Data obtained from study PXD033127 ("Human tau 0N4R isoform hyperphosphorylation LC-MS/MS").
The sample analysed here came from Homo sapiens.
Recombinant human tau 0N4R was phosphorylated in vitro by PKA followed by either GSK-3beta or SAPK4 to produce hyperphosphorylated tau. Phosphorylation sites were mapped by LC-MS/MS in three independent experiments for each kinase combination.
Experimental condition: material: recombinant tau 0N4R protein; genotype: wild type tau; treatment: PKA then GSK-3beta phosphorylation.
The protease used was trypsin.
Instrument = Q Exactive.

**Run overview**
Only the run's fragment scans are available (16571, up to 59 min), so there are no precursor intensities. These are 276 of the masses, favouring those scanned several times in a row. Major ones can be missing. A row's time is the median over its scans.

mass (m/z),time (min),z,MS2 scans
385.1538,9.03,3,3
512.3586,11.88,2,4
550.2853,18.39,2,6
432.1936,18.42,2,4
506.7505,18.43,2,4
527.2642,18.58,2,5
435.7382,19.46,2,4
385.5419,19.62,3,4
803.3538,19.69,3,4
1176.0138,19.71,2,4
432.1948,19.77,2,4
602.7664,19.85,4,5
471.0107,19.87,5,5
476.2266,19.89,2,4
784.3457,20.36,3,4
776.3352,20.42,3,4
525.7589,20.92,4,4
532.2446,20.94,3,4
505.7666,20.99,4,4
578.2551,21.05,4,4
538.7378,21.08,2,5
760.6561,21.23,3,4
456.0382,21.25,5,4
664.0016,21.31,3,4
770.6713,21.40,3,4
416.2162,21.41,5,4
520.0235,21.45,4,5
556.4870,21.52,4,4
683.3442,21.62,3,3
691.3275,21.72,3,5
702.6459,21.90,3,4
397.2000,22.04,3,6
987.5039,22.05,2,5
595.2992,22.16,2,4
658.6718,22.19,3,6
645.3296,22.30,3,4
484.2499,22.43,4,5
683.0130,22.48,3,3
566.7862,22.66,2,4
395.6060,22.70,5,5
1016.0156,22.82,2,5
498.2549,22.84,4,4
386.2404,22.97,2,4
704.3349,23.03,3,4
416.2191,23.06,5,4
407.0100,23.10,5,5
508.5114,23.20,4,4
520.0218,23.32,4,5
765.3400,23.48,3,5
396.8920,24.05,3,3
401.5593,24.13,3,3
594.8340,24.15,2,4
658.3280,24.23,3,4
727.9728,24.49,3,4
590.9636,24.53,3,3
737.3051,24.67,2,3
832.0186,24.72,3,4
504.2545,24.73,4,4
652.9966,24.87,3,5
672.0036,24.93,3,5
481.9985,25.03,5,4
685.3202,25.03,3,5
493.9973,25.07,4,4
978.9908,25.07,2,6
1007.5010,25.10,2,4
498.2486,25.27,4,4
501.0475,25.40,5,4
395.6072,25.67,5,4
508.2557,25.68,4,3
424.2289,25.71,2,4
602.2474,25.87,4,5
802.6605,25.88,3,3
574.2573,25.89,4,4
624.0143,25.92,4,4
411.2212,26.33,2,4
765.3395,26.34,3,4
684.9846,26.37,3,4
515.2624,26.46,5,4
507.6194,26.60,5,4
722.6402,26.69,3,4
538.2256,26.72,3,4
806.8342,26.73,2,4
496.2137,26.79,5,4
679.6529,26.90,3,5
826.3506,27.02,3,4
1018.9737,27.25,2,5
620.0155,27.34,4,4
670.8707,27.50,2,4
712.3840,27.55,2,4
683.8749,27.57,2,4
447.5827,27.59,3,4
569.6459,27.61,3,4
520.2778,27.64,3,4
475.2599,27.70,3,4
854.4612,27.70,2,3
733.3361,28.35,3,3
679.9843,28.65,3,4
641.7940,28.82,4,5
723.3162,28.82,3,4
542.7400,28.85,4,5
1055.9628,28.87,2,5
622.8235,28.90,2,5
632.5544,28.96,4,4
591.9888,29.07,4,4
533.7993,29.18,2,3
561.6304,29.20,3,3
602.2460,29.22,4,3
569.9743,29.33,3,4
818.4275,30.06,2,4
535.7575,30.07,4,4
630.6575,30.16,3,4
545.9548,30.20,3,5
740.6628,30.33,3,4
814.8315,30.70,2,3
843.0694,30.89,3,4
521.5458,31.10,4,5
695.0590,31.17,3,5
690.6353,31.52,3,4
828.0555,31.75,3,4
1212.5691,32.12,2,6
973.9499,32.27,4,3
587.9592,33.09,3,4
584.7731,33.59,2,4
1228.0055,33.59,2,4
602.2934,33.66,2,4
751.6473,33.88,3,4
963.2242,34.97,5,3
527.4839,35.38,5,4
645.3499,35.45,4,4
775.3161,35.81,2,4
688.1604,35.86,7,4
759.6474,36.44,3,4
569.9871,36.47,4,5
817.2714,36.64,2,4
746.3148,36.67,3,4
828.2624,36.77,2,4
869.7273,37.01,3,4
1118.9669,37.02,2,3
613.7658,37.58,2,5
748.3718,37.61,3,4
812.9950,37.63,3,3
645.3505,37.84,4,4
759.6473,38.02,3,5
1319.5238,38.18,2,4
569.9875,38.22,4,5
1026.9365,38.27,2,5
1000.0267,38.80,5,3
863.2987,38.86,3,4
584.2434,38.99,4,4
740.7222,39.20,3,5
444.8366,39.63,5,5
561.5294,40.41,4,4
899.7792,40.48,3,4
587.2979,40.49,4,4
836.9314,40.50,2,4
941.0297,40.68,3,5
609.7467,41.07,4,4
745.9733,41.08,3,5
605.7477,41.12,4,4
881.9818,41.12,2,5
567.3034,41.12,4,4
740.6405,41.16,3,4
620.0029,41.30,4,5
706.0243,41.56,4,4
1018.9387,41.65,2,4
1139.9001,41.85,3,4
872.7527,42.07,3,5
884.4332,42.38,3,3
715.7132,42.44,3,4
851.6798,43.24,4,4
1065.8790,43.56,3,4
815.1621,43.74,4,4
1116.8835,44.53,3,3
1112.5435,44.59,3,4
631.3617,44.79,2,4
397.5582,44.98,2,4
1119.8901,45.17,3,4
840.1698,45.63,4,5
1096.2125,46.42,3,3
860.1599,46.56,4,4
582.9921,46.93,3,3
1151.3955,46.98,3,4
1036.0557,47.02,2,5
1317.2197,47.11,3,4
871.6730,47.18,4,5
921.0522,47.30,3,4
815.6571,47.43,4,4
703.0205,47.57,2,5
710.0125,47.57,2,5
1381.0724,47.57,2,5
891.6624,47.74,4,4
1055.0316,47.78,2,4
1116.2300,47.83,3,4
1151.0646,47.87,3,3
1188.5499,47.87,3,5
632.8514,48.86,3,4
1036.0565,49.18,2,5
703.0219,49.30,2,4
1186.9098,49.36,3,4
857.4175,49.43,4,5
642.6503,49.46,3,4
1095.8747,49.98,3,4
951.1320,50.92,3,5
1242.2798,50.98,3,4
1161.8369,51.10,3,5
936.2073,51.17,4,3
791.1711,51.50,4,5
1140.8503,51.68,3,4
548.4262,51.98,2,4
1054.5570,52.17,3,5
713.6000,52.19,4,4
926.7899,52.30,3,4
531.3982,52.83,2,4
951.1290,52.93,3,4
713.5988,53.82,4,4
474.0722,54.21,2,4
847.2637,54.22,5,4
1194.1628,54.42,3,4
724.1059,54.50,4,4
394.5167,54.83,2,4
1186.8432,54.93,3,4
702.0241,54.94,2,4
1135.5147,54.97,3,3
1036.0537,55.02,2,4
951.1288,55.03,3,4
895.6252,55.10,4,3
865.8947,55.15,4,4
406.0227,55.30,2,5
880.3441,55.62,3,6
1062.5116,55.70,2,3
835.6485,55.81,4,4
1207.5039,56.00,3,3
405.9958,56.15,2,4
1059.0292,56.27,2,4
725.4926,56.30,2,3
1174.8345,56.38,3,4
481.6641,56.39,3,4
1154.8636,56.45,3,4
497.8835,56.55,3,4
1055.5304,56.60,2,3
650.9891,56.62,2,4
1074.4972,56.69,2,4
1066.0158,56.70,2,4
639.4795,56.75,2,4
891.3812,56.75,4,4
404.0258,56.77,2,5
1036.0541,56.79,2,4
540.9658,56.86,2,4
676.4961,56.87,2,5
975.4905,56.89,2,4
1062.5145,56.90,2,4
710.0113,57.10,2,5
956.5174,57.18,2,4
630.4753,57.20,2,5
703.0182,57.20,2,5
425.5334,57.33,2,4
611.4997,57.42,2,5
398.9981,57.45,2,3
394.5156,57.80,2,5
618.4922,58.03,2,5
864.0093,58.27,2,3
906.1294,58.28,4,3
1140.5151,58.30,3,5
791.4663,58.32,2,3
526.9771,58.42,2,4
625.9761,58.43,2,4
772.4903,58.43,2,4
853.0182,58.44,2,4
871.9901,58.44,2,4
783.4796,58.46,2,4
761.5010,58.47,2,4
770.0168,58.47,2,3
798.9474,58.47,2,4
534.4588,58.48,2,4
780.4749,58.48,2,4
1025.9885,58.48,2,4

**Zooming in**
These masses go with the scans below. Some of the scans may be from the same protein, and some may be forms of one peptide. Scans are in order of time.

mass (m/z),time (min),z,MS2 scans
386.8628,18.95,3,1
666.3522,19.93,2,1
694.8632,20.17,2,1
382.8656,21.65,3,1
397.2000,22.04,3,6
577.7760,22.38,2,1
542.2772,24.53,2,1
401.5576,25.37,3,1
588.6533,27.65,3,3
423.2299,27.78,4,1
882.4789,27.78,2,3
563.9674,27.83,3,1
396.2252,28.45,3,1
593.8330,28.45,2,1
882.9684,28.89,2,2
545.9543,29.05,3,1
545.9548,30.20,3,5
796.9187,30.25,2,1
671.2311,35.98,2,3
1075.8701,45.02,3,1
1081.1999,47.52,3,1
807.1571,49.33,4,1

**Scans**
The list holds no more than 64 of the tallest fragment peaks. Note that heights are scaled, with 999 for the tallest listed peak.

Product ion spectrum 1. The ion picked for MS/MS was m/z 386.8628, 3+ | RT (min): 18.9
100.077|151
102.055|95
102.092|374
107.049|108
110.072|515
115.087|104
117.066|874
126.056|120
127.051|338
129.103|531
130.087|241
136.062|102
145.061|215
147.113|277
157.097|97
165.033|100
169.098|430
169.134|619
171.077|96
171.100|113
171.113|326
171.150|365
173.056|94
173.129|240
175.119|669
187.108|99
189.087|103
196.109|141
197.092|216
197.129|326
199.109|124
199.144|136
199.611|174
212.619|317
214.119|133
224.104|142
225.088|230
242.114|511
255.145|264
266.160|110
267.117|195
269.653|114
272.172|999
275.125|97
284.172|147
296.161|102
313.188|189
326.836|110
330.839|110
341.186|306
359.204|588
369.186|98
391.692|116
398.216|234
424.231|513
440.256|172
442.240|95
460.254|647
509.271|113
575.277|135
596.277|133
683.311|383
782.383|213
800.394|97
Fragment annotation: y2+ (272.172), a1+ (117.066), y1+ (175.119), y4+ (460.254), int PV-CO (169.134), y3+ (359.204), b2+ (242.114), int VS-H2O (169.098), int VV-CO (171.150), int PV (197.129), b3+ (341.186), y2-NH3+ (255.145), b1+ (145.061), a3+ (313.188), b4+ (440.256), b2-H2O+ (224.104), int VV (199.144), y5+ (575.277), a2+ (214.119), y3-H2O++ (171.100), b5-H2O+ (509.271), int TS (189.087), int VS (187.108), int TS-H2O (171.077), y4-H2O+ (442.240), int GD (173.056)
Possible identities:
* [Carbamidomethyl]-SPVVSGDTSPR (prob. 0.90)

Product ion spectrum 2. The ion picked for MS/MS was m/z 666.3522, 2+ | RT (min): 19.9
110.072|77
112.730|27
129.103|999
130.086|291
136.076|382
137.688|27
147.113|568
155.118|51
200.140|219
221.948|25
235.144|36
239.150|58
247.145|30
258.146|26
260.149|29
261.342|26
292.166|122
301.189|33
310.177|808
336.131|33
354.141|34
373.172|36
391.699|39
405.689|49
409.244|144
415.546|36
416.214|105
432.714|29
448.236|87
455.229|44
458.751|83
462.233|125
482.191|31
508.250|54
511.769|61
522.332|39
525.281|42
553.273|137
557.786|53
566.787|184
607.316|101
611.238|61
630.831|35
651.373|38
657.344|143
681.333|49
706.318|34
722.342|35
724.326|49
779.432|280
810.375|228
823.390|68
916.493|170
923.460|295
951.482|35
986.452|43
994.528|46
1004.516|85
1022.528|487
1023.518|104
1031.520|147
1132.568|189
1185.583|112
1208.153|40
Fragment annotation: y1-H2O+ (129.103), y2+ (310.177), y1+ (147.113), b10+ (1022.528), imm. Y (136.076), b9+ (923.460), y1-NH3+ (130.086), y7+ (779.432), b8+ (810.375), b2+ (200.140), y10+ (1132.568), y10++ (566.787), y8+ (916.493), y9+ (1031.520), y3+ (409.244), p-H2O++ (657.344), b5+ (553.273), b9++ (462.233), y2-H2O+ (292.166), b11+ (1185.583), b4+ (416.214), b10-H2O+ (1004.516), y8++ (458.751), imm. H (110.072), b10++ (511.769), y10-H2O++ (557.786), b7+ (681.333), b8++ (405.689), a10+ (994.528), a5+ (525.281), y4+ (522.332), y5+ (651.373), y11++ (630.831), int TDH (354.141), b3+ (301.189), int TDH-H2O (336.131)
Possible identities:
* AKTDHGAEIVYK (prob. 0.99)

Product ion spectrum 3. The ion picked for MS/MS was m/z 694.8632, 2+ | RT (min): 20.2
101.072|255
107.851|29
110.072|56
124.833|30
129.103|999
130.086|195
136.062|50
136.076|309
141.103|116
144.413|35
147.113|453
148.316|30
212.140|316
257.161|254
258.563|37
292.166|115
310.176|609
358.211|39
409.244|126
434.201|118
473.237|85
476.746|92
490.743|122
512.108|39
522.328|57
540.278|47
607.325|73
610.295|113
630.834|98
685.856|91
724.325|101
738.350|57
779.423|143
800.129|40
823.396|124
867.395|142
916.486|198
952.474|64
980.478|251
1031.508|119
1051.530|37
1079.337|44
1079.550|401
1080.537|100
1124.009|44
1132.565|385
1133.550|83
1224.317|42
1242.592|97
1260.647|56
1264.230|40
Against scan 2, this peptide measures about 57.02 Da heavier. Recurring here: scan 2's y2+, y3+, y4+, y7+, y8+, y9+, y10+ and y11++. Shifted by that mass: that scan's b2+ to 257.161, b3+ to 358.211, b4+ to 473.237, b5+ to 610.295, b7+ to 738.350.
Fragment annotation: y1-H2O+ (129.103), y2+ (310.176), y1+ (147.113), b10+ (1079.550), y10+ (1132.565), imm. Y (136.076), a1+ (101.072), b2+ (257.161), b9+ (980.478), y8+ (916.486), y1-NH3+ (130.086), y7+ (779.423), b8+ (867.395), y3+ (409.244), b9++ (490.743), y9+ (1031.508), b8++ (434.201), y2-H2O+ (292.166), b5+ (610.295), y11++ (630.834), p-H2O++ (685.856), b4+ (473.237), y4+ (522.328), b7+ (738.350), y11+ (1260.647), imm. H (110.072), b10++ (540.278), b3+ (358.211)
Possible identities:
* [Carbamidomethyl]-AKTDHGAEIVYK (prob. 0.85)

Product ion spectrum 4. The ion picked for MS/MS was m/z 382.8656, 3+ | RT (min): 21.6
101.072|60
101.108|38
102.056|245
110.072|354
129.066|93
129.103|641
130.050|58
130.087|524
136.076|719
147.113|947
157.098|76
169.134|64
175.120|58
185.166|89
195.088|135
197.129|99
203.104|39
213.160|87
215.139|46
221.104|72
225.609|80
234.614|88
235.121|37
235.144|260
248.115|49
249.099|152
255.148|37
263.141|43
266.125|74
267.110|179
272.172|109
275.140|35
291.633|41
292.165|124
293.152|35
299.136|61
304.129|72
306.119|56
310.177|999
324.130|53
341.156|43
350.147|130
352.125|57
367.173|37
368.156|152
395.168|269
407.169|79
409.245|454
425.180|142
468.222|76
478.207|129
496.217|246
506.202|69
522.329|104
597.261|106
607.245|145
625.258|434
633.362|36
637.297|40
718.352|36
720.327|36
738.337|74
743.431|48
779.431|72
Fragment annotation: -
Possible identities: none found

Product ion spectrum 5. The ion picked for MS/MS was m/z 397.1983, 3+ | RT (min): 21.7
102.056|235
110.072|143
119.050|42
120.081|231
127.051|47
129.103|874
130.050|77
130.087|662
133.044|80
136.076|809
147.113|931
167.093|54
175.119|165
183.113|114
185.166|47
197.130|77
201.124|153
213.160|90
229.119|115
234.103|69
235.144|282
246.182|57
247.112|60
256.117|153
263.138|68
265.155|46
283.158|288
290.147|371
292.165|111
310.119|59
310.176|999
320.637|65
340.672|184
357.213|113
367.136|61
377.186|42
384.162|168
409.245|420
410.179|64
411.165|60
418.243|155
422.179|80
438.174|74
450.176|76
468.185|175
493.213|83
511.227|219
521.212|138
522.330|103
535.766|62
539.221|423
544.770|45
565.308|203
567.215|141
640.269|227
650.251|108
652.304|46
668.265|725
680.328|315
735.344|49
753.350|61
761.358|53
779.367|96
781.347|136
Fragment annotation: y2+ (310.176), y1+ (147.113), y1-H2O+ (129.103), imm. Y (136.076), b6+ (668.265), y1-NH3+ (130.087), b5+ (539.221), y3+ (409.245), int VY-CO (235.144), imm. E (102.056), a6+ (640.269), a5+ (511.227), b4+ (468.185), imm. H (110.072), b5-H2O+ (521.212), b7+ (781.347), y2-H2O+ (292.165), b6-H2O+ (650.251), y4+ (522.330), int IV (213.160), b4-H2O+ (450.176), int VY (263.138), a7+ (753.350), b3+ (411.165), int IV-CO (185.166)
Possible identities:
* [Carbamidomethyl]-TDHGAEIVYK (prob. 0.30)
* TDH[Carbamidomethyl]GAEIVYK (prob. 0.30)
* TD[Carbamidomethyl]HGAEIVYK (prob. 0.10)

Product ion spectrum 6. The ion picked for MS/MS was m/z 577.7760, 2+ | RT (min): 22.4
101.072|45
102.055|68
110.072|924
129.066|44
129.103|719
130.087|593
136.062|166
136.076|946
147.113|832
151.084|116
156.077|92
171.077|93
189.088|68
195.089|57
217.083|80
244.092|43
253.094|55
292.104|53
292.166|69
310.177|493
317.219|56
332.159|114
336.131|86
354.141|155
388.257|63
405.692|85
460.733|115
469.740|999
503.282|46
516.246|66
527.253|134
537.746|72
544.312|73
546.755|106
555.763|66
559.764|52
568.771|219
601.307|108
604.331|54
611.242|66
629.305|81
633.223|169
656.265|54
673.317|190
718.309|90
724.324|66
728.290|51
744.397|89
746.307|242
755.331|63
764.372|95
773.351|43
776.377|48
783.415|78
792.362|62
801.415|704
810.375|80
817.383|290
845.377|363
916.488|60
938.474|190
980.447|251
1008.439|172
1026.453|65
Against scan 2, the neutral mass is about 177.15 Da lighter. Recurring here: that scan's y1+ and y2+. Shifted by that mass: scan 2's b8+ to 633.223 (b6+ here), b9+ to 746.307 (b7+ here), b10+ to 845.377 (b8+ here), b11+ to 1008.439 (b9+ here).
Fragment annotation: y8++ (469.740), imm. Y (136.076), imm. H (110.072), y1+ (147.113), y1-H2O+ (129.103), y7+ (801.415), y1-NH3+ (130.087), y2+ (310.177), b8+ (845.377), a8+ (817.383), a9+ (980.447), b7+ (746.307), p-H2O++ (568.771), y8+ (938.474), b9+ (1008.439), b6+ (633.223), b3+ (354.141), y9++ (527.253), y8-H2O++ (460.733), y6+ (744.397), b3-H2O+ (336.131), b2+ (217.083), y2-H2O+ (292.166), a2+ (189.088), int HG (195.089), int DH (253.094), int GA-CO (101.072), int GA (129.066)
Possible identities:
* TDHGAEIVYK + a sodium ion in place of a proton (+21.982 Da) (site open) (prob. 0.90)

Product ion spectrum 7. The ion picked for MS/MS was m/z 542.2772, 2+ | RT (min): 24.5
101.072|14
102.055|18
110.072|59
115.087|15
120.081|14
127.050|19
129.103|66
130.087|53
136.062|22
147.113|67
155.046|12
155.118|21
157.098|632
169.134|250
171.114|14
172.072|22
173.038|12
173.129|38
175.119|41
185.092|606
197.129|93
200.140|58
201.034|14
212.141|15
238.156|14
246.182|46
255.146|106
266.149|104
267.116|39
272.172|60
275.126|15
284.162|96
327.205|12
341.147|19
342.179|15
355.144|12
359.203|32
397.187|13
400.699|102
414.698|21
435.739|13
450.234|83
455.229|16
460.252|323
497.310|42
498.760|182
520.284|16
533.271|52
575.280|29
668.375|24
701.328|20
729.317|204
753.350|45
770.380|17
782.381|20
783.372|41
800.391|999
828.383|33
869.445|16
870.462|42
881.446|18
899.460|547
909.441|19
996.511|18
Fragment annotation: y8+ (800.391), a2+ (157.098), b2+ (185.092), y9+ (899.460), y4+ (460.252), int PV-CO (169.134), y10++ (498.760), y2-NH3+ (255.146), b3-H2O+ (266.149), y8++ (400.699), b3+ (284.162), int PV (197.129), y9++ (450.234), y2+ (272.172), p-H2O++ (533.271), y8-NH3+ (783.372), y1+ (175.119), y3+ (359.203), y5+ (575.280), y8-H2O+ (782.381), y7+ (701.328), b10+ (909.441), int S[Dehydrated]G (127.050), int VS[Dehydrated]GD (341.147), y9-H2O+ (881.446), y10+ (996.511), y3-NH3+ (342.179)
Possible identities:
* SPVVS[Dehydrated]GDTSPR (prob. 0.45)
* SPVVSGD[Dehydrated]TSPR (prob. 0.35)

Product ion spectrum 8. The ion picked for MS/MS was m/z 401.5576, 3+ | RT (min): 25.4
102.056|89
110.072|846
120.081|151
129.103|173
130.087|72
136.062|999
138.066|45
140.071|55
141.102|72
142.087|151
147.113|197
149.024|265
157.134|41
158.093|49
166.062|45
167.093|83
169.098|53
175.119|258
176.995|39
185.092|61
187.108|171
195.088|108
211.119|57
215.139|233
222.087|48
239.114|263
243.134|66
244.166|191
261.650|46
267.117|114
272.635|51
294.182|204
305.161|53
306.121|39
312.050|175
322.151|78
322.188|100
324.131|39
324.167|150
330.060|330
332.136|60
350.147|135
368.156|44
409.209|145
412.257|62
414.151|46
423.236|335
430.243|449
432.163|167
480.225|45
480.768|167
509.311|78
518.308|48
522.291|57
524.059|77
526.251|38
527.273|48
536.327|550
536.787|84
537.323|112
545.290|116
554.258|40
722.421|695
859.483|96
Fragment annotation: imm. H (110.072), y5+ (722.421), y6++ (430.243), y3+ (423.236), int TH (239.114), y1+ (175.119), a2+ (215.139), y7++ (480.768), imm. F (120.081), int HK[Carboxymethyl] (324.167), int ETH-H2O (350.147), y8++ (545.290), y2+ (322.188), y6+ (859.483), imm. E (102.056), b2+ (243.134), int TH-CO (211.119), y2-NH3+ (305.161), y1-NH3+ (158.093), y4-H2O+ (518.308), int ETH (368.156), int ETHK[Carboxymethyl] (554.258)
Possible identities:
* IETHK[Carboxymethyl]LTFR (prob. 0.75)

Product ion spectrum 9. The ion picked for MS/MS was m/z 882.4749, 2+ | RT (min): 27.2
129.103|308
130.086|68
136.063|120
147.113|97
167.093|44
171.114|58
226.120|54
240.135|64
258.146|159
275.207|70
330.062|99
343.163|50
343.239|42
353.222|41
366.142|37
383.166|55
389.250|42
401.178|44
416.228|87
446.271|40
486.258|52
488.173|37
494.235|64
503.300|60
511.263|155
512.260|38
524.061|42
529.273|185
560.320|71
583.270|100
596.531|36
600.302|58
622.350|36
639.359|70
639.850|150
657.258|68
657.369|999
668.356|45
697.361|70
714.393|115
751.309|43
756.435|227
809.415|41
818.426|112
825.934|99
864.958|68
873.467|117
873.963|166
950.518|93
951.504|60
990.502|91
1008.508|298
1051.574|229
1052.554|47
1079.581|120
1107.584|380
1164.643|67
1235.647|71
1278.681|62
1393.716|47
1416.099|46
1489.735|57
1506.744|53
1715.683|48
Fragment annotation: y7+ (657.369), b10+ (1107.584), y1-H2O+ (129.103), b9+ (1008.508), y10+ (1051.574), y8+ (756.435), p-NH3++ (873.963), b3+ (258.146), int PGGGNK (511.263), y12++ (639.850), a10+ (1079.581), p-H2O++ (873.467), b6-NH3+ (583.270), y16++ (825.934), y1+ (147.113), y9+ (950.518), b9-H2O+ (990.502), y6+ (560.320), y2+ (275.207), y13++ (697.361), y1-NH3+ (130.086), y11+ (1164.643), b3-H2O+ (240.135), y12+ (1278.681), y5+ (503.300), b6+ (600.302), b2+ (171.114), b15+ (1489.735), int PGGGN (383.166), b5+ (486.258), int LDN (343.163), y13+ (1393.716), y3+ (389.250), b16++ (809.415), b4-H2O+ (353.222), y4+ (446.271)
Possible identities:
* IGSLDNITH[Carbamidomethyl]VPGGGNKK (prob. 0.90)

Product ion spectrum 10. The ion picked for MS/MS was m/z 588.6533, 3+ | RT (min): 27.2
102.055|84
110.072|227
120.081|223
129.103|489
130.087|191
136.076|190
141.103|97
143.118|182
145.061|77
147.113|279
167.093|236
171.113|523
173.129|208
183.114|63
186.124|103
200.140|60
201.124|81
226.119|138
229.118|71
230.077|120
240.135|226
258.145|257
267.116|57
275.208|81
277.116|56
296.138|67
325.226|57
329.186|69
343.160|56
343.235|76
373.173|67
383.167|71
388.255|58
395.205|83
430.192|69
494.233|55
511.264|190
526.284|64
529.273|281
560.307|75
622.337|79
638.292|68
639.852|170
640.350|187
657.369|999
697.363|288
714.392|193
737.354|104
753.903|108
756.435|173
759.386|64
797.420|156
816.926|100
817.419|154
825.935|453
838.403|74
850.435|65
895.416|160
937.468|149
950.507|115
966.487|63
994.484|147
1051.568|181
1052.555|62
The same neutral mass as scan 9, in a different charge state and at about the same time. Recurring here: scan 9's y6+, y7+, y8+, y9+, y10+, y12++, y13++ and y16++.
Fragment annotation: y7+ (657.369), b2+ (171.113), y1-H2O+ (129.103), y16++ (825.935), y13++ (697.363), y1+ (147.113), b3+ (258.145), imm. H (110.072), b3-H2O+ (240.135), int SL-CO (173.129), y1-NH3+ (130.087), int PGGGNK (511.264), y7-NH3+ (640.350), a2+ (143.118), y10+ (1051.568), y8+ (756.435), y12++ (639.852), y15++ (797.420), y16-NH3++ (817.419), int DN (230.077), y9+ (950.507), y14++ (753.903), y16-H2O++ (816.926), int TH[Carbamidomethyl]V (395.205), y2+ (275.208), int SL (201.124), b12-H2O++ (622.337), int GS (145.061), y6+ (560.307), int LD (229.118), int PGGGN (383.167), int SLDN (430.192), y7++ (329.186), int TH[Carbamidomethyl] (296.138), int GSLD (373.173), y10++ (526.284), int SL-H2O (183.114), int LDN (343.160)
Possible identities:
* IGSLDNITH[Carbamidomethyl]VPGGGNKK (prob. 0.90)

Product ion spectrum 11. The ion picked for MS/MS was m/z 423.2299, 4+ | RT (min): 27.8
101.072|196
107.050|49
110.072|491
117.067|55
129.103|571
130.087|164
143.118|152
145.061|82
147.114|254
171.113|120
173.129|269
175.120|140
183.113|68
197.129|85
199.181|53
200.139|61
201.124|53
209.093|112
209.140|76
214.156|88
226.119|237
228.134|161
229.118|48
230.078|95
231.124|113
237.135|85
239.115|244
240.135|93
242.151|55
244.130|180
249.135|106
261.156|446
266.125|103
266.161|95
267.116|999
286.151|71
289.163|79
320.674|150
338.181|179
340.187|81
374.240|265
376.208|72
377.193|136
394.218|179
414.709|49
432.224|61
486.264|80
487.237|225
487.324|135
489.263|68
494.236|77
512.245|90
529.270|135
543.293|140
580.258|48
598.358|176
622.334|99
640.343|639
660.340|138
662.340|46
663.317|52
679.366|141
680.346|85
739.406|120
Relative to scan 9, the neutral mass is about 74.04 Da lighter. The peaks in common include scan 9's b2+, b5+ and y1+. Shifted by that mass, divided by the ion's charge: that scan's y13++ to 660.340.
Fragment annotation: y7+ (640.343), y1-H2O+ (129.103), imm. H (110.072), y1+ (147.114), int THV (338.181), y1-NH3+ (130.087), a2+ (143.118), y7++ (320.674), y6+ (543.293), y13++ (660.340), b2+ (171.113), y8+ (739.406), b13-H2O++ (622.334), b3-H2O+ (240.135), b5+ (486.264), int PGGGN[Ammonia-loss]K (494.236), y10++ (489.263)
Possible identities:
* IGSLDNITHVPGGGN[Ammonia-loss]KK (prob. 0.70)

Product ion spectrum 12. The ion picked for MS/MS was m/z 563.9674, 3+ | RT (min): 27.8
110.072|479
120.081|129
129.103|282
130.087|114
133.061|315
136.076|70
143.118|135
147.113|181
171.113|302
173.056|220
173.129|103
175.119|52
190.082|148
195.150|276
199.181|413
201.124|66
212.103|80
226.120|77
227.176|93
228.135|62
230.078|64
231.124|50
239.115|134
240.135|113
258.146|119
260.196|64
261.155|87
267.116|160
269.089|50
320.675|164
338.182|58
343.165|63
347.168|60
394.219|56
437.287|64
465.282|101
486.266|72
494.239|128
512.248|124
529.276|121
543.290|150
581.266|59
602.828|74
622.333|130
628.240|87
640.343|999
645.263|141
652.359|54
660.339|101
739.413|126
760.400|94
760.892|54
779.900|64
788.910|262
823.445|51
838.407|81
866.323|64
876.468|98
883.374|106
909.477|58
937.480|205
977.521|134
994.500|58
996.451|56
Compared with scan 9, the neutral mass is about 74.05 Da lighter. Shared peaks include that scan's b2+, b3+ and y1+. Shifted by that mass, divided by the ion's charge: that scan's y9+ to 876.468, y10+ to 977.521, y13++ to 660.339, y16++ to 788.910.
Fragment annotation: y7+ (640.343), imm. H (110.072), b2+ (171.113), y1-H2O+ (129.103), y16++ (788.910), y1+ (147.113), y7++ (320.675), y6+ (543.290), a2+ (143.118), int TH (239.115), y10+ (977.521), b13-H2O++ (622.333), int PGGGN[Ammonia-loss]K (494.239), y8+ (739.413), b3+ (258.146), y1-NH3+ (130.087), b3-H2O+ (240.135), int SL-CO (173.129), y13++ (660.339), y9+ (876.468), y15++ (760.400), int PGG (212.103), int N[Ammonia-loss]K (226.120), b12++ (602.828), int SL (201.124), int DN (230.078), y16-H2O++ (779.900), int NI (228.135), int THV (338.182), int GGGN[Ammonia-loss] (269.089)
Possible identities:
* IGSLDNITHVPGGGN[Ammonia-loss]KK (prob. 0.70)

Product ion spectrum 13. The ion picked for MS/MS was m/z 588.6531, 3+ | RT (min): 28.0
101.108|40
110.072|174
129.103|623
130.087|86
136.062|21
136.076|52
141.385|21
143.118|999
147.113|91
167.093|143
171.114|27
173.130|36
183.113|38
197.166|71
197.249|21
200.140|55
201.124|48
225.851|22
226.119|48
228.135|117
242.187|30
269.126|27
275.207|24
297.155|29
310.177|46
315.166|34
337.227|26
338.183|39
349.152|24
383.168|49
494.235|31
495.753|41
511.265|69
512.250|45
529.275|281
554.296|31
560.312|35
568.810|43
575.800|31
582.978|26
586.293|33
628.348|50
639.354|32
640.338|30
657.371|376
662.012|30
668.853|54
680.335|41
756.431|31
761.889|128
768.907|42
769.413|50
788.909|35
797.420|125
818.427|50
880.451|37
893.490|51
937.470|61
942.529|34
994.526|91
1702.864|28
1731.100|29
The same precursor as scan 10. A modification may sit on another residue here, which would move the fragments between the two sites. Shared peaks include scan 10's y1+, y2+, y6+, y7+ and y8+.
Fragment annotation: a1+ (143.118), y1-H2O+ (129.103), y7+ (657.371), imm. H (110.072), y16++ (797.420), b2+ (228.135), y1+ (147.113), y10+ (994.526), y1-NH3+ (130.087), int PGGGNK (511.265), a2+ (200.140), y13++ (668.853), y9+ (893.490), y15++ isotope (769.413), int PGGGN (383.168), int SL (201.124), y15++ (768.907), b9-H2O++ (495.753), imm. K (101.108), int THV (338.183), int SL-H2O (183.113), int SL-CO (173.130), y6+ (560.312), y16-NH3++ (788.909), b3+ (315.166), y8+ (756.431), b10++ (554.296), y7-NH3+ (640.338), b3-H2O+ (297.155), int PGGG (269.126), b1+ (171.114), p-NH3+++ (582.978), y2+ (275.207)
Possible identities:
* [Carbamidomethyl]-IGSLDNITHVPGGGNKK (prob. 0.85)

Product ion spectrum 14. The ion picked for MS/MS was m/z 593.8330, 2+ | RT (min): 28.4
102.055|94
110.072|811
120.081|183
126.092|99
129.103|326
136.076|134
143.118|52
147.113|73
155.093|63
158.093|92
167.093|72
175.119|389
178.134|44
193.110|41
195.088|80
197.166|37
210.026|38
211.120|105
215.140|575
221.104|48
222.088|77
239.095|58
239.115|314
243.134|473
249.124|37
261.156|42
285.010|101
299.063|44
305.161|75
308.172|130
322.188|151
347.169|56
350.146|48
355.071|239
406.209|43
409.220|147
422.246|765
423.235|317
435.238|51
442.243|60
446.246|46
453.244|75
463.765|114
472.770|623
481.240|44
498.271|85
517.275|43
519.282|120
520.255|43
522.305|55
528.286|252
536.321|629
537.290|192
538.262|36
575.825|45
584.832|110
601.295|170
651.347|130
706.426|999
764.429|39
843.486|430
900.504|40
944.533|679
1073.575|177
Fragment annotation: y5+ (706.426), imm. H (110.072), y6++ (422.246), y7+ (944.533), y4+ (536.321), y7++ (472.770), a2+ (215.140), b2+ (243.134), y6+ (843.486), y1+ (175.119), y3+ (423.235), int TH (239.115), y8-H2O++ (528.286), y8++ (537.290), imm. F (120.081), y8+ (1073.575), y2+ (322.188), int THK[Acetyl] (409.220), b5+ (651.347), int HK[Acetyl] (308.172), y7-H2O++ (463.765), p-H2O++ (584.832), int TH-CO (211.120), imm. K(ac)-NH3 (126.092), imm. E (102.055), y1-NH3+ (158.093), a4+ (453.244), y2-NH3+ (305.161), int THK[Acetyl]L (522.305), imm. K(ac) (143.118), int TH-H2O (221.104), b4+ (481.240), y3-NH3+ (406.209), b6+ (764.429), int TF (249.124), int ETHK[Acetyl] (538.262)
Possible identities:
* IETHK[Acetyl]LTFR (prob. 0.90)

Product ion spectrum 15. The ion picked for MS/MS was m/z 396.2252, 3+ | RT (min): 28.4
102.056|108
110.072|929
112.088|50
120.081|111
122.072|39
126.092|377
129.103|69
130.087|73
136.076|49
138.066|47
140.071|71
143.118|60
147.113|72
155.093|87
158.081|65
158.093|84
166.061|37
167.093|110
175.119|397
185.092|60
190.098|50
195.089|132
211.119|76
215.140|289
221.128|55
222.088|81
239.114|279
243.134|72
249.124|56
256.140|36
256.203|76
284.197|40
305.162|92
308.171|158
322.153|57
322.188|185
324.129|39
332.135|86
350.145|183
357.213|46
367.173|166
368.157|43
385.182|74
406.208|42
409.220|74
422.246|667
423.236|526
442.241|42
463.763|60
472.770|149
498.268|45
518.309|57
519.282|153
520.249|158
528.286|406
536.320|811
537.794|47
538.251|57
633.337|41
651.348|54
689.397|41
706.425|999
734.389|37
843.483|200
Same neutral mass as scan 14, at another charge and at about the same time. The peaks in common include that scan's y1+, y2+, y3+, y4+, y5+, y6+, y6++ and y7++.
Fragment annotation: y5+ (706.425), imm. H (110.072), y4+ (536.320), y6++ (422.246), y3+ (423.236), y8-H2O++ (528.286), y1+ (175.119), imm. K(ac)-NH3 (126.092), a2+ (215.140), int TH (239.114), y6+ (843.483), y2+ (322.188), int ETH-H2O (350.145), int HK[Acetyl] (308.171), y7++ (472.770), imm. F (120.081), imm. E (102.056), y2-NH3+ (305.162), y1-NH3+ (158.093), int TH-CO (211.119), int K[Acetyl]L-CO (256.203), int THK[Acetyl] (409.220), b2+ (243.134), imm. K(ac) (143.118), y7-H2O++ (463.763), y4-H2O+ (518.309), int TF (249.124), int TF-CO (221.128), b5+ (651.348), imm. R-NH3 (112.088), b8-NH3++ (498.268), int ETH (368.157), y3-NH3+ (406.208), y5-NH3+ (689.397), b5-H2O+ (633.337), int K[Acetyl]L (284.197)
Possible identities:
* IETHK[Acetyl]LTFR (prob. 0.90)

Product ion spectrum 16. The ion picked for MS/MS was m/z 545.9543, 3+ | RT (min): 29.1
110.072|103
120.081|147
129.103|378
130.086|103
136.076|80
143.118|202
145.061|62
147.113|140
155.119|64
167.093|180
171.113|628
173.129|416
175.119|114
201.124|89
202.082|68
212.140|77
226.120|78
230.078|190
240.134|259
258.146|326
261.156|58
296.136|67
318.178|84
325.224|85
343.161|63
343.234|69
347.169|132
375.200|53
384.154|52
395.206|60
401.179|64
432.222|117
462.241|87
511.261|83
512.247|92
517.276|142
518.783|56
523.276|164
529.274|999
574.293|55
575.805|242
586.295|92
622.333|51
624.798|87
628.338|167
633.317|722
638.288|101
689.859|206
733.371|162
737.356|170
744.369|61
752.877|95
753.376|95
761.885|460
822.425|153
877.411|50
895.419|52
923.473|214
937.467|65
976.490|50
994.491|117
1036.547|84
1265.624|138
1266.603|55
Against scan 9, this peptide measures about 128.09 Da lighter. Shared peaks include that scan's b2+, b3+ and y1+. Moved by the same mass: that scan's y3+ to 261.156 (y2+ here), y4+ to 318.178 (y3+ here), y5+ to 375.200 (y4+ here), y6+ to 432.222 (y5+ here), y7+ to 529.274 (y6+ here).
Fragment annotation: y6+ (529.274), y12++ (633.317), b2+ (171.113), y15++ (761.885), int SL-CO (173.129), y1-H2O+ (129.103), b3+ (258.146), b3-H2O+ (240.134), y11++ (575.805), y9+ (923.473), y13++ (689.859), a2+ (143.118), int DN (230.078), y7+ (628.338), y14++ (733.371), y8+ (822.425), y1+ (147.113), y12+ (1265.624), y5+ (432.222), imm. H (110.072), y1-NH3+ (130.086), y15-NH3++ (753.376), y15-H2O++ (752.877), y6-NH3+ (512.247), int SL (201.124), y9++ (462.241), y12-NH3++ (624.798), y3+ (318.178), y10+ (1036.547), int DN-CO (202.082), int TH[Carbamidomethyl] (296.136), int LDN (343.161), int GS (145.061), int TH[Carbamidomethyl]V (395.206), y2+ (261.156), y10++ (518.783), y4+ (375.200), b12-H2O++ (622.333)
Possible identities:
* IGSLDNITH[Carbamidomethyl]VPGGGNK (prob. 0.90)

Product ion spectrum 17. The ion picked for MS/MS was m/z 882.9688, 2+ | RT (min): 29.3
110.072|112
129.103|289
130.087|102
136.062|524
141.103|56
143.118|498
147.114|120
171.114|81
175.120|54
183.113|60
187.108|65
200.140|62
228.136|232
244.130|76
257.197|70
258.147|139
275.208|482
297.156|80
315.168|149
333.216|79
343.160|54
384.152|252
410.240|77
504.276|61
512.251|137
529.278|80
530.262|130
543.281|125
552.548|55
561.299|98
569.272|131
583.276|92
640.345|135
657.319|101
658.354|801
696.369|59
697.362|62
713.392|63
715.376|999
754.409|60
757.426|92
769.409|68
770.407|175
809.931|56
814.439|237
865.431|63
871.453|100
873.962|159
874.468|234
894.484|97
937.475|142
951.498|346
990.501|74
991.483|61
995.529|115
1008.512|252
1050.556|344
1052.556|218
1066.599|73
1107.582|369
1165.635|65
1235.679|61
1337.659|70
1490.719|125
Compared with scan 10, the neutral mass is about 0.98 Da heavier. The peaks in common include scan 10's b2+, b3+ and y1+. Shifted by that mass, divided by the ion's charge: scan 10's y6+ to 561.299 (y5+ here), y10+ to 1052.556, y12++ to 640.345, y14++ to 754.409.
Fragment annotation: y7+ (715.376), a2+ (143.118), b9+ (951.498), b10+ (1050.556), y1-H2O+ (129.103), b8+ (814.439), p-NH3++ (874.468), int NI (228.136), y10+ (1052.556), p-H2O++ (873.962), b3+ (258.147), y12++ (640.345), int PGGGNK[Carboxymethyl] (569.272), y1+ (147.114), imm. H (110.072), y1-NH3+ (130.087), y5+ (561.299), b6-NH3+ (583.276), b2+ (171.114), y2+ (333.216), y11+ (1165.635), b7+ (713.392), int NI-CO (200.140), y4+ (504.276), y14++ (754.409), b7-NH3+ (696.369), b16++ (809.931)
Possible identities:
* IGSLDNITHVPGGGNK[Carboxymethyl]K (prob. 0.70)

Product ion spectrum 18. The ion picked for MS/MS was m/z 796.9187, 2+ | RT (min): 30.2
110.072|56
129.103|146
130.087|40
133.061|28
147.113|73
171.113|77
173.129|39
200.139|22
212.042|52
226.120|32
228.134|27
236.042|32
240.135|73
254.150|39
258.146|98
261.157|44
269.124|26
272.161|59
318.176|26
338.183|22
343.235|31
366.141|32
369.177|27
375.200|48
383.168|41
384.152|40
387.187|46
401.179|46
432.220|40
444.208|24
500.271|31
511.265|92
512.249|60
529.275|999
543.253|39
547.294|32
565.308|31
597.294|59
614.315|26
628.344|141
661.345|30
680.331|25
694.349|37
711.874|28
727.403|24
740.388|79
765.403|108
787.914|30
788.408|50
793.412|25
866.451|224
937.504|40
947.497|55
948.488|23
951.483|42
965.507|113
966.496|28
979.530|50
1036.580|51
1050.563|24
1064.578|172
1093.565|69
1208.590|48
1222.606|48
Fragment annotation: -
Possible identities: no confident match

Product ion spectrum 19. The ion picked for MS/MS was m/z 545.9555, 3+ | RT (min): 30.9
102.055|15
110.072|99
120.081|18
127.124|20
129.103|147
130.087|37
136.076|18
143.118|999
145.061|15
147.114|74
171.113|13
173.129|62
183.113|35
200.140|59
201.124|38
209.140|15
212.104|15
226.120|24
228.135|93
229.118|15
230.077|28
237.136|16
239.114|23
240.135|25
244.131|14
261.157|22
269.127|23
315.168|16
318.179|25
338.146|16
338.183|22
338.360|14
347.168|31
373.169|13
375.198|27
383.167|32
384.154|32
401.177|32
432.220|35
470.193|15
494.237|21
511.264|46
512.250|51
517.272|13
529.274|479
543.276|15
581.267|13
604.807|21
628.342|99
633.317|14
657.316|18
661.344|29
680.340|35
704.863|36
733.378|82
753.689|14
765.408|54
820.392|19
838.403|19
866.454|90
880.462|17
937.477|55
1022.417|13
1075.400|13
Same precursor as scan 16, but 2 min later. A modification may sit on another residue here, which would move the fragments between the two sites. Recurring here: scan 16's y1+, y2+, y3+, y4+, y5+, y6+ and y7+.
Fragment annotation: a1+ (143.118), y6+ (529.274), y1-H2O+ (129.103), y7+ (628.342), imm. H (110.072), b2+ (228.135), y9+ (866.454), y15++ (733.378), y1+ (147.114), int SL-CO (173.129), a2+ (200.140), y8+ (765.408), y6-NH3+ (512.250), int SL (201.124), y1-NH3+ (130.087), y14++ (704.863), y5+ (432.220), int SL-H2O (183.113), int PGGGN (383.167), y13++ (661.344), int DN (230.077), y4+ (375.198), y3+ (318.179), int PGGG (269.127), int TH (239.114), y2+ (261.157), int THV (338.183), y12++ (604.807), b6+ (657.316), int HV (237.136), b3+ (315.168), int LD (229.118), int PGG (212.104), int HV-CO (209.140), b5+ (543.276), int GS (145.061), y2-NH3+ (244.131), b1+ (171.113)
Possible identities:
* [Carbamidomethyl]-IGSLDNITHVPGGGNK (prob. 0.90)

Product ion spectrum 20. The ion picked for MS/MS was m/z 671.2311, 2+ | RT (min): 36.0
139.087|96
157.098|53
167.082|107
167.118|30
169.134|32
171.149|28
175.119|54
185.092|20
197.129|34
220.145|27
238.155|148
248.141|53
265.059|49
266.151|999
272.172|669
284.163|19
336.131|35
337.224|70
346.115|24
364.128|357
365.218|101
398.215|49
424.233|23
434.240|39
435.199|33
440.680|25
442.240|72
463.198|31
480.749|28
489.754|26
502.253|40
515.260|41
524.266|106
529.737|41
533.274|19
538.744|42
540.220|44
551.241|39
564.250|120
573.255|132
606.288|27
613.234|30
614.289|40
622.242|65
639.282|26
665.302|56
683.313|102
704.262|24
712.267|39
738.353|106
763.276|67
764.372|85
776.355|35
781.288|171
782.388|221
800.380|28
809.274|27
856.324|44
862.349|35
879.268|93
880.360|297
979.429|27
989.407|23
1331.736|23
Fragment annotation: b3-H3PO4+ (266.151), y2+ (272.172), b3+ (364.128), y8-H3PO4+ (880.360), y7-H3PO4+ (781.288), b2-H3PO4+ (167.082), b4-H3PO4+ (365.218), y7+ (879.268), y4-H3PO4+ (442.240), p-H3PO4++ (622.242), y1+ (175.119), b2+ (265.059), y4+ (540.220), y10-H3PO4++ (538.744), y6-H3PO4+ (614.289), y6+ (712.267), a3+ (336.131), int PV (197.129), a4+ (435.199), int PV-CO (169.134), b4+ (463.198), y9-H3PO4+ (979.429), y8-H3PO4++ (440.680), b3-H2O+ (346.115), b7-H3PO4+ (704.262)
Possible identities:
* S[Phospho]PVVS[Phospho]GDTS[Phospho]PR (prob. 0.90)
* S[Phospho]PVVS[Phospho]GDT[Phospho]SPR (prob. 0.05)

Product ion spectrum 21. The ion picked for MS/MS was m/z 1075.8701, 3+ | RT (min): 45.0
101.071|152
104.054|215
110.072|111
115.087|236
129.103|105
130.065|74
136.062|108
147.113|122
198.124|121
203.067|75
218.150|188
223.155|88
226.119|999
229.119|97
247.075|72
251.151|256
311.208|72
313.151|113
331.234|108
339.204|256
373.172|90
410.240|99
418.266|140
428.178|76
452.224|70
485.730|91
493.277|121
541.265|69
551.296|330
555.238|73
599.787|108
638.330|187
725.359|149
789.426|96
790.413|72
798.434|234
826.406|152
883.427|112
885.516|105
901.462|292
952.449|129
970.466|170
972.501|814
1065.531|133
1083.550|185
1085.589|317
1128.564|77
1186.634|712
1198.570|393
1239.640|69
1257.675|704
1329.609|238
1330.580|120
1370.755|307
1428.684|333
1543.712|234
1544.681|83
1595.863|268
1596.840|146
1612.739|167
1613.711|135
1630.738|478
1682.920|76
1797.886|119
Fragment annotation: int PQ (226.119), y10+ (972.501), y12+ (1186.634), y13+ (1257.675), b16+ (1630.738), b12+ (1198.570), b14+ (1428.684), b5+ (551.296), y11+ (1085.589), y14+ (1370.755), y9+ (901.462), y16+ (1595.863), b2+ (251.151), int PQL (339.204), b13+ (1329.609), b15+ (1543.712), y16++ (798.434), imm. M (104.054), y2+ (218.150), b6+ (638.330), b11+ (1083.550), b10+ (970.466), b16-H2O+ (1612.739), imm. Q (101.071), b8+ (826.406), b7+ (725.359), y4+ (418.266), b16-NH3+ (1613.711), b11-H2O+ (1065.531), b10-H2O+ (952.449), y1+ (147.113), int PQ-CO (198.124), int SPQ (313.151), b9+ (883.427), imm. H (110.072), b12++ (599.787), y3+ (331.234), y1-H2O+ (129.103), int PQLA (410.240), int ID (229.119), y16-H2O++ (789.426), b10++ (485.730), int GSID (373.172), a2+ (223.155), y22++ (1128.564), int DSPQ (428.178), int DS (203.067), int DM (247.075), b4+ (452.224)
Possible identities:
* HLSNVSSTGSIDMVDSPQLATLADEVS[Dehydrated]ASLAK (prob. 0.30)
* HLSNVSSTGSIDMVDSPQLATLADE[Dehydrated]VSASLAK (prob. 0.30)
* HLSNVSSTGSIDMVDSPQLATLAD[Dehydrated]EVSASLAK (prob. 0.25)

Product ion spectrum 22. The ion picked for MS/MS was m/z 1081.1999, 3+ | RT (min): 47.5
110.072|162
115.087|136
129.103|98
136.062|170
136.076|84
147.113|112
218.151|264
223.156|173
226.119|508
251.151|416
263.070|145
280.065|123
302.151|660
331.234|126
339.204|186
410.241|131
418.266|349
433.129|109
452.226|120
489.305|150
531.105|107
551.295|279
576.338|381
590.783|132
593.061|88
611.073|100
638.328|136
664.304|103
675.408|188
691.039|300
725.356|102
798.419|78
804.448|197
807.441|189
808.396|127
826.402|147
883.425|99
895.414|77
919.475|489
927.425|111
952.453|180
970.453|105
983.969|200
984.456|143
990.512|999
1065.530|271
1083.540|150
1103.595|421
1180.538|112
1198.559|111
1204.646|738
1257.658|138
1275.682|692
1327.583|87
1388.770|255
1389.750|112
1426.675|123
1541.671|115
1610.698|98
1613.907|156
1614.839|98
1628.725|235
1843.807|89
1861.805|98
Fragment annotation: -
Possible identities: unidentified

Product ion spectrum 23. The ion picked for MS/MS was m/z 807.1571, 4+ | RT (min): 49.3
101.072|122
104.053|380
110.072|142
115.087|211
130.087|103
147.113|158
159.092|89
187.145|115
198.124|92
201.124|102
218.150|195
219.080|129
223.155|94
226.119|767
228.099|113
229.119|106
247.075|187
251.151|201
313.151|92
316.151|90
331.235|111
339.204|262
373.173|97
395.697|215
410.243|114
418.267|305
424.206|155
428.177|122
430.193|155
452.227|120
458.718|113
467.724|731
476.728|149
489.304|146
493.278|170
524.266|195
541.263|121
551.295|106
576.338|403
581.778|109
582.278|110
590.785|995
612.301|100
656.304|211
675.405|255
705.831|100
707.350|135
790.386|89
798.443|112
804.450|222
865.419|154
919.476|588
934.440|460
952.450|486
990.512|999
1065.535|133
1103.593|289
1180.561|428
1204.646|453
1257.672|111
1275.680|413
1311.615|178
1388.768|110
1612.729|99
Fragment annotation: y10+ (990.512), b12++ (590.785), int PQ (226.119), b10-H2O++ (467.724), y9+ (919.476), b10+ (952.450), b10-H2O+ (934.440), y12+ (1204.646), b12+ (1180.561), y13+ (1275.680), y6+ (576.338), imm. M (104.053), y4+ (418.267), y11+ (1103.593), int PQL (339.204), y7+ (675.405), y8+ (804.450), b8-H2O++ (395.697), b13++ (656.304), b2+ (251.151), b11-H2O++ (524.266), y2+ (218.150), int DM (247.075), b13+ (1311.615), y1+ (147.113), b9-H2O++ (424.206), b9+ (865.419), b10++ (476.728), y5+ (489.304), imm. H (110.072), b7+ (707.350), b11+ (1065.535), int DM-CO (219.080), imm. Q (101.072), int DSPQ (428.177), b4+ (452.227), int PQLA (410.243), y16-H2O++ (798.443), y13-H2O+ (1257.672), y3+ (331.235), b12-H2O++ isotope (582.278), y14+ (1388.768), b12-H2O++ (581.778), int ID (229.119), b5+ (551.295), y1-NH3+ (130.087), y2-NH3+ (201.124), b16+ (1612.729), int GSID (373.173), a2+ (223.155), int PQ-CO (198.124), int SPQ (313.151), int SID (316.151), b8-H2O+ (790.386)
Possible identities:
* HLSNVS[Dehydrated]STGSIDMVDSPQLATLADEVSASLAK (prob. 0.40)
* HLSNVSS[Dehydrated]TGSIDMVDSPQLATLADEVSASLAK (prob. 0.40)
* HLSNVSST[Dehydrated]GSIDMVDSPQLATLADEVSASLAK (prob. 0.10)

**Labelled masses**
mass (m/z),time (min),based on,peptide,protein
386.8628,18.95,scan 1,[Carbamidomethyl]-SPVVSGDTSPR,MAPT
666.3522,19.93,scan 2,AKTDHGAEIVYK,MAPT
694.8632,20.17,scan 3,[Carbamidomethyl]-AKTDHGAEIVYK,MAPT
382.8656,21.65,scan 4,unknown,-
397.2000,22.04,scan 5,[Carbamidomethyl]-TDHGAEIVYK (only a guess),"MAPT, if the peptide is right"
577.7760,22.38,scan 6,"TDHGAEIVYK plus a sodium ion in place of a proton (+21.982 Da), site not determined",MAPT
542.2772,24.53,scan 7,SPVVS[Dehydrated]GDTSPR (site uncertain),MAPT
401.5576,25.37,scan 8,IETHK[Carboxymethyl]LTFR (uncertain),"MAPT, if the peptide is right"
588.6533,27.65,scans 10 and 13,IGSLDNITH[Carbamidomethyl]VPGGGNKK,MAPT
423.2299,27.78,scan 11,IGSLDNITHVPGGGN[Ammonia-loss]KK (uncertain),"MAPT, if the peptide is right"
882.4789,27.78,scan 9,IGSLDNITH[Carbamidomethyl]VPGGGNKK,MAPT
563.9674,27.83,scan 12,IGSLDNITHVPGGGN[Ammonia-loss]KK (uncertain),"MAPT, if the peptide is right"
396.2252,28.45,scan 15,IETHK[Acetyl]LTFR,MAPT
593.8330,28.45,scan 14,IETHK[Acetyl]LTFR,MAPT
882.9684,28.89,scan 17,IGSLDNITHVPGGGNK[Carboxymethyl]K (uncertain),"MAPT, if the peptide is right"
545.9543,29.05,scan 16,IGSLDNITH[Carbamidomethyl]VPGGGNK,MAPT
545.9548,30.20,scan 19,[Carbamidomethyl]-IGSLDNITHVPGGGNK,MAPT
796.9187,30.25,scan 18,unknown,-
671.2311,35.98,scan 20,S[Phospho]PVVS[Phospho]GDTS[Phospho]PR (site uncertain),MAPT
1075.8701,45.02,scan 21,HLSNVSSTGSIDMVDSPQLATLADEVS[Dehydrated]ASLAK (site uncertain),MAPT
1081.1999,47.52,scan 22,unknown,-
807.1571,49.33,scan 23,HLSNVS[Dehydrated]STGSIDMVDSPQLATLADEVSASLAK (site uncertain),MAPT

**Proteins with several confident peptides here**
- Scans 1, 2, 3, 6, 7, 9, 10, 13, 14, 15, 16, 19, 20, 21 and 23: 7 peptides of Microtubule-associated protein tau (MAPT, P10636). These scans cover residues 671-696 and 701-755 of its 758 residues. Scans 5, 8, 11, 12 and 17 may belong here too.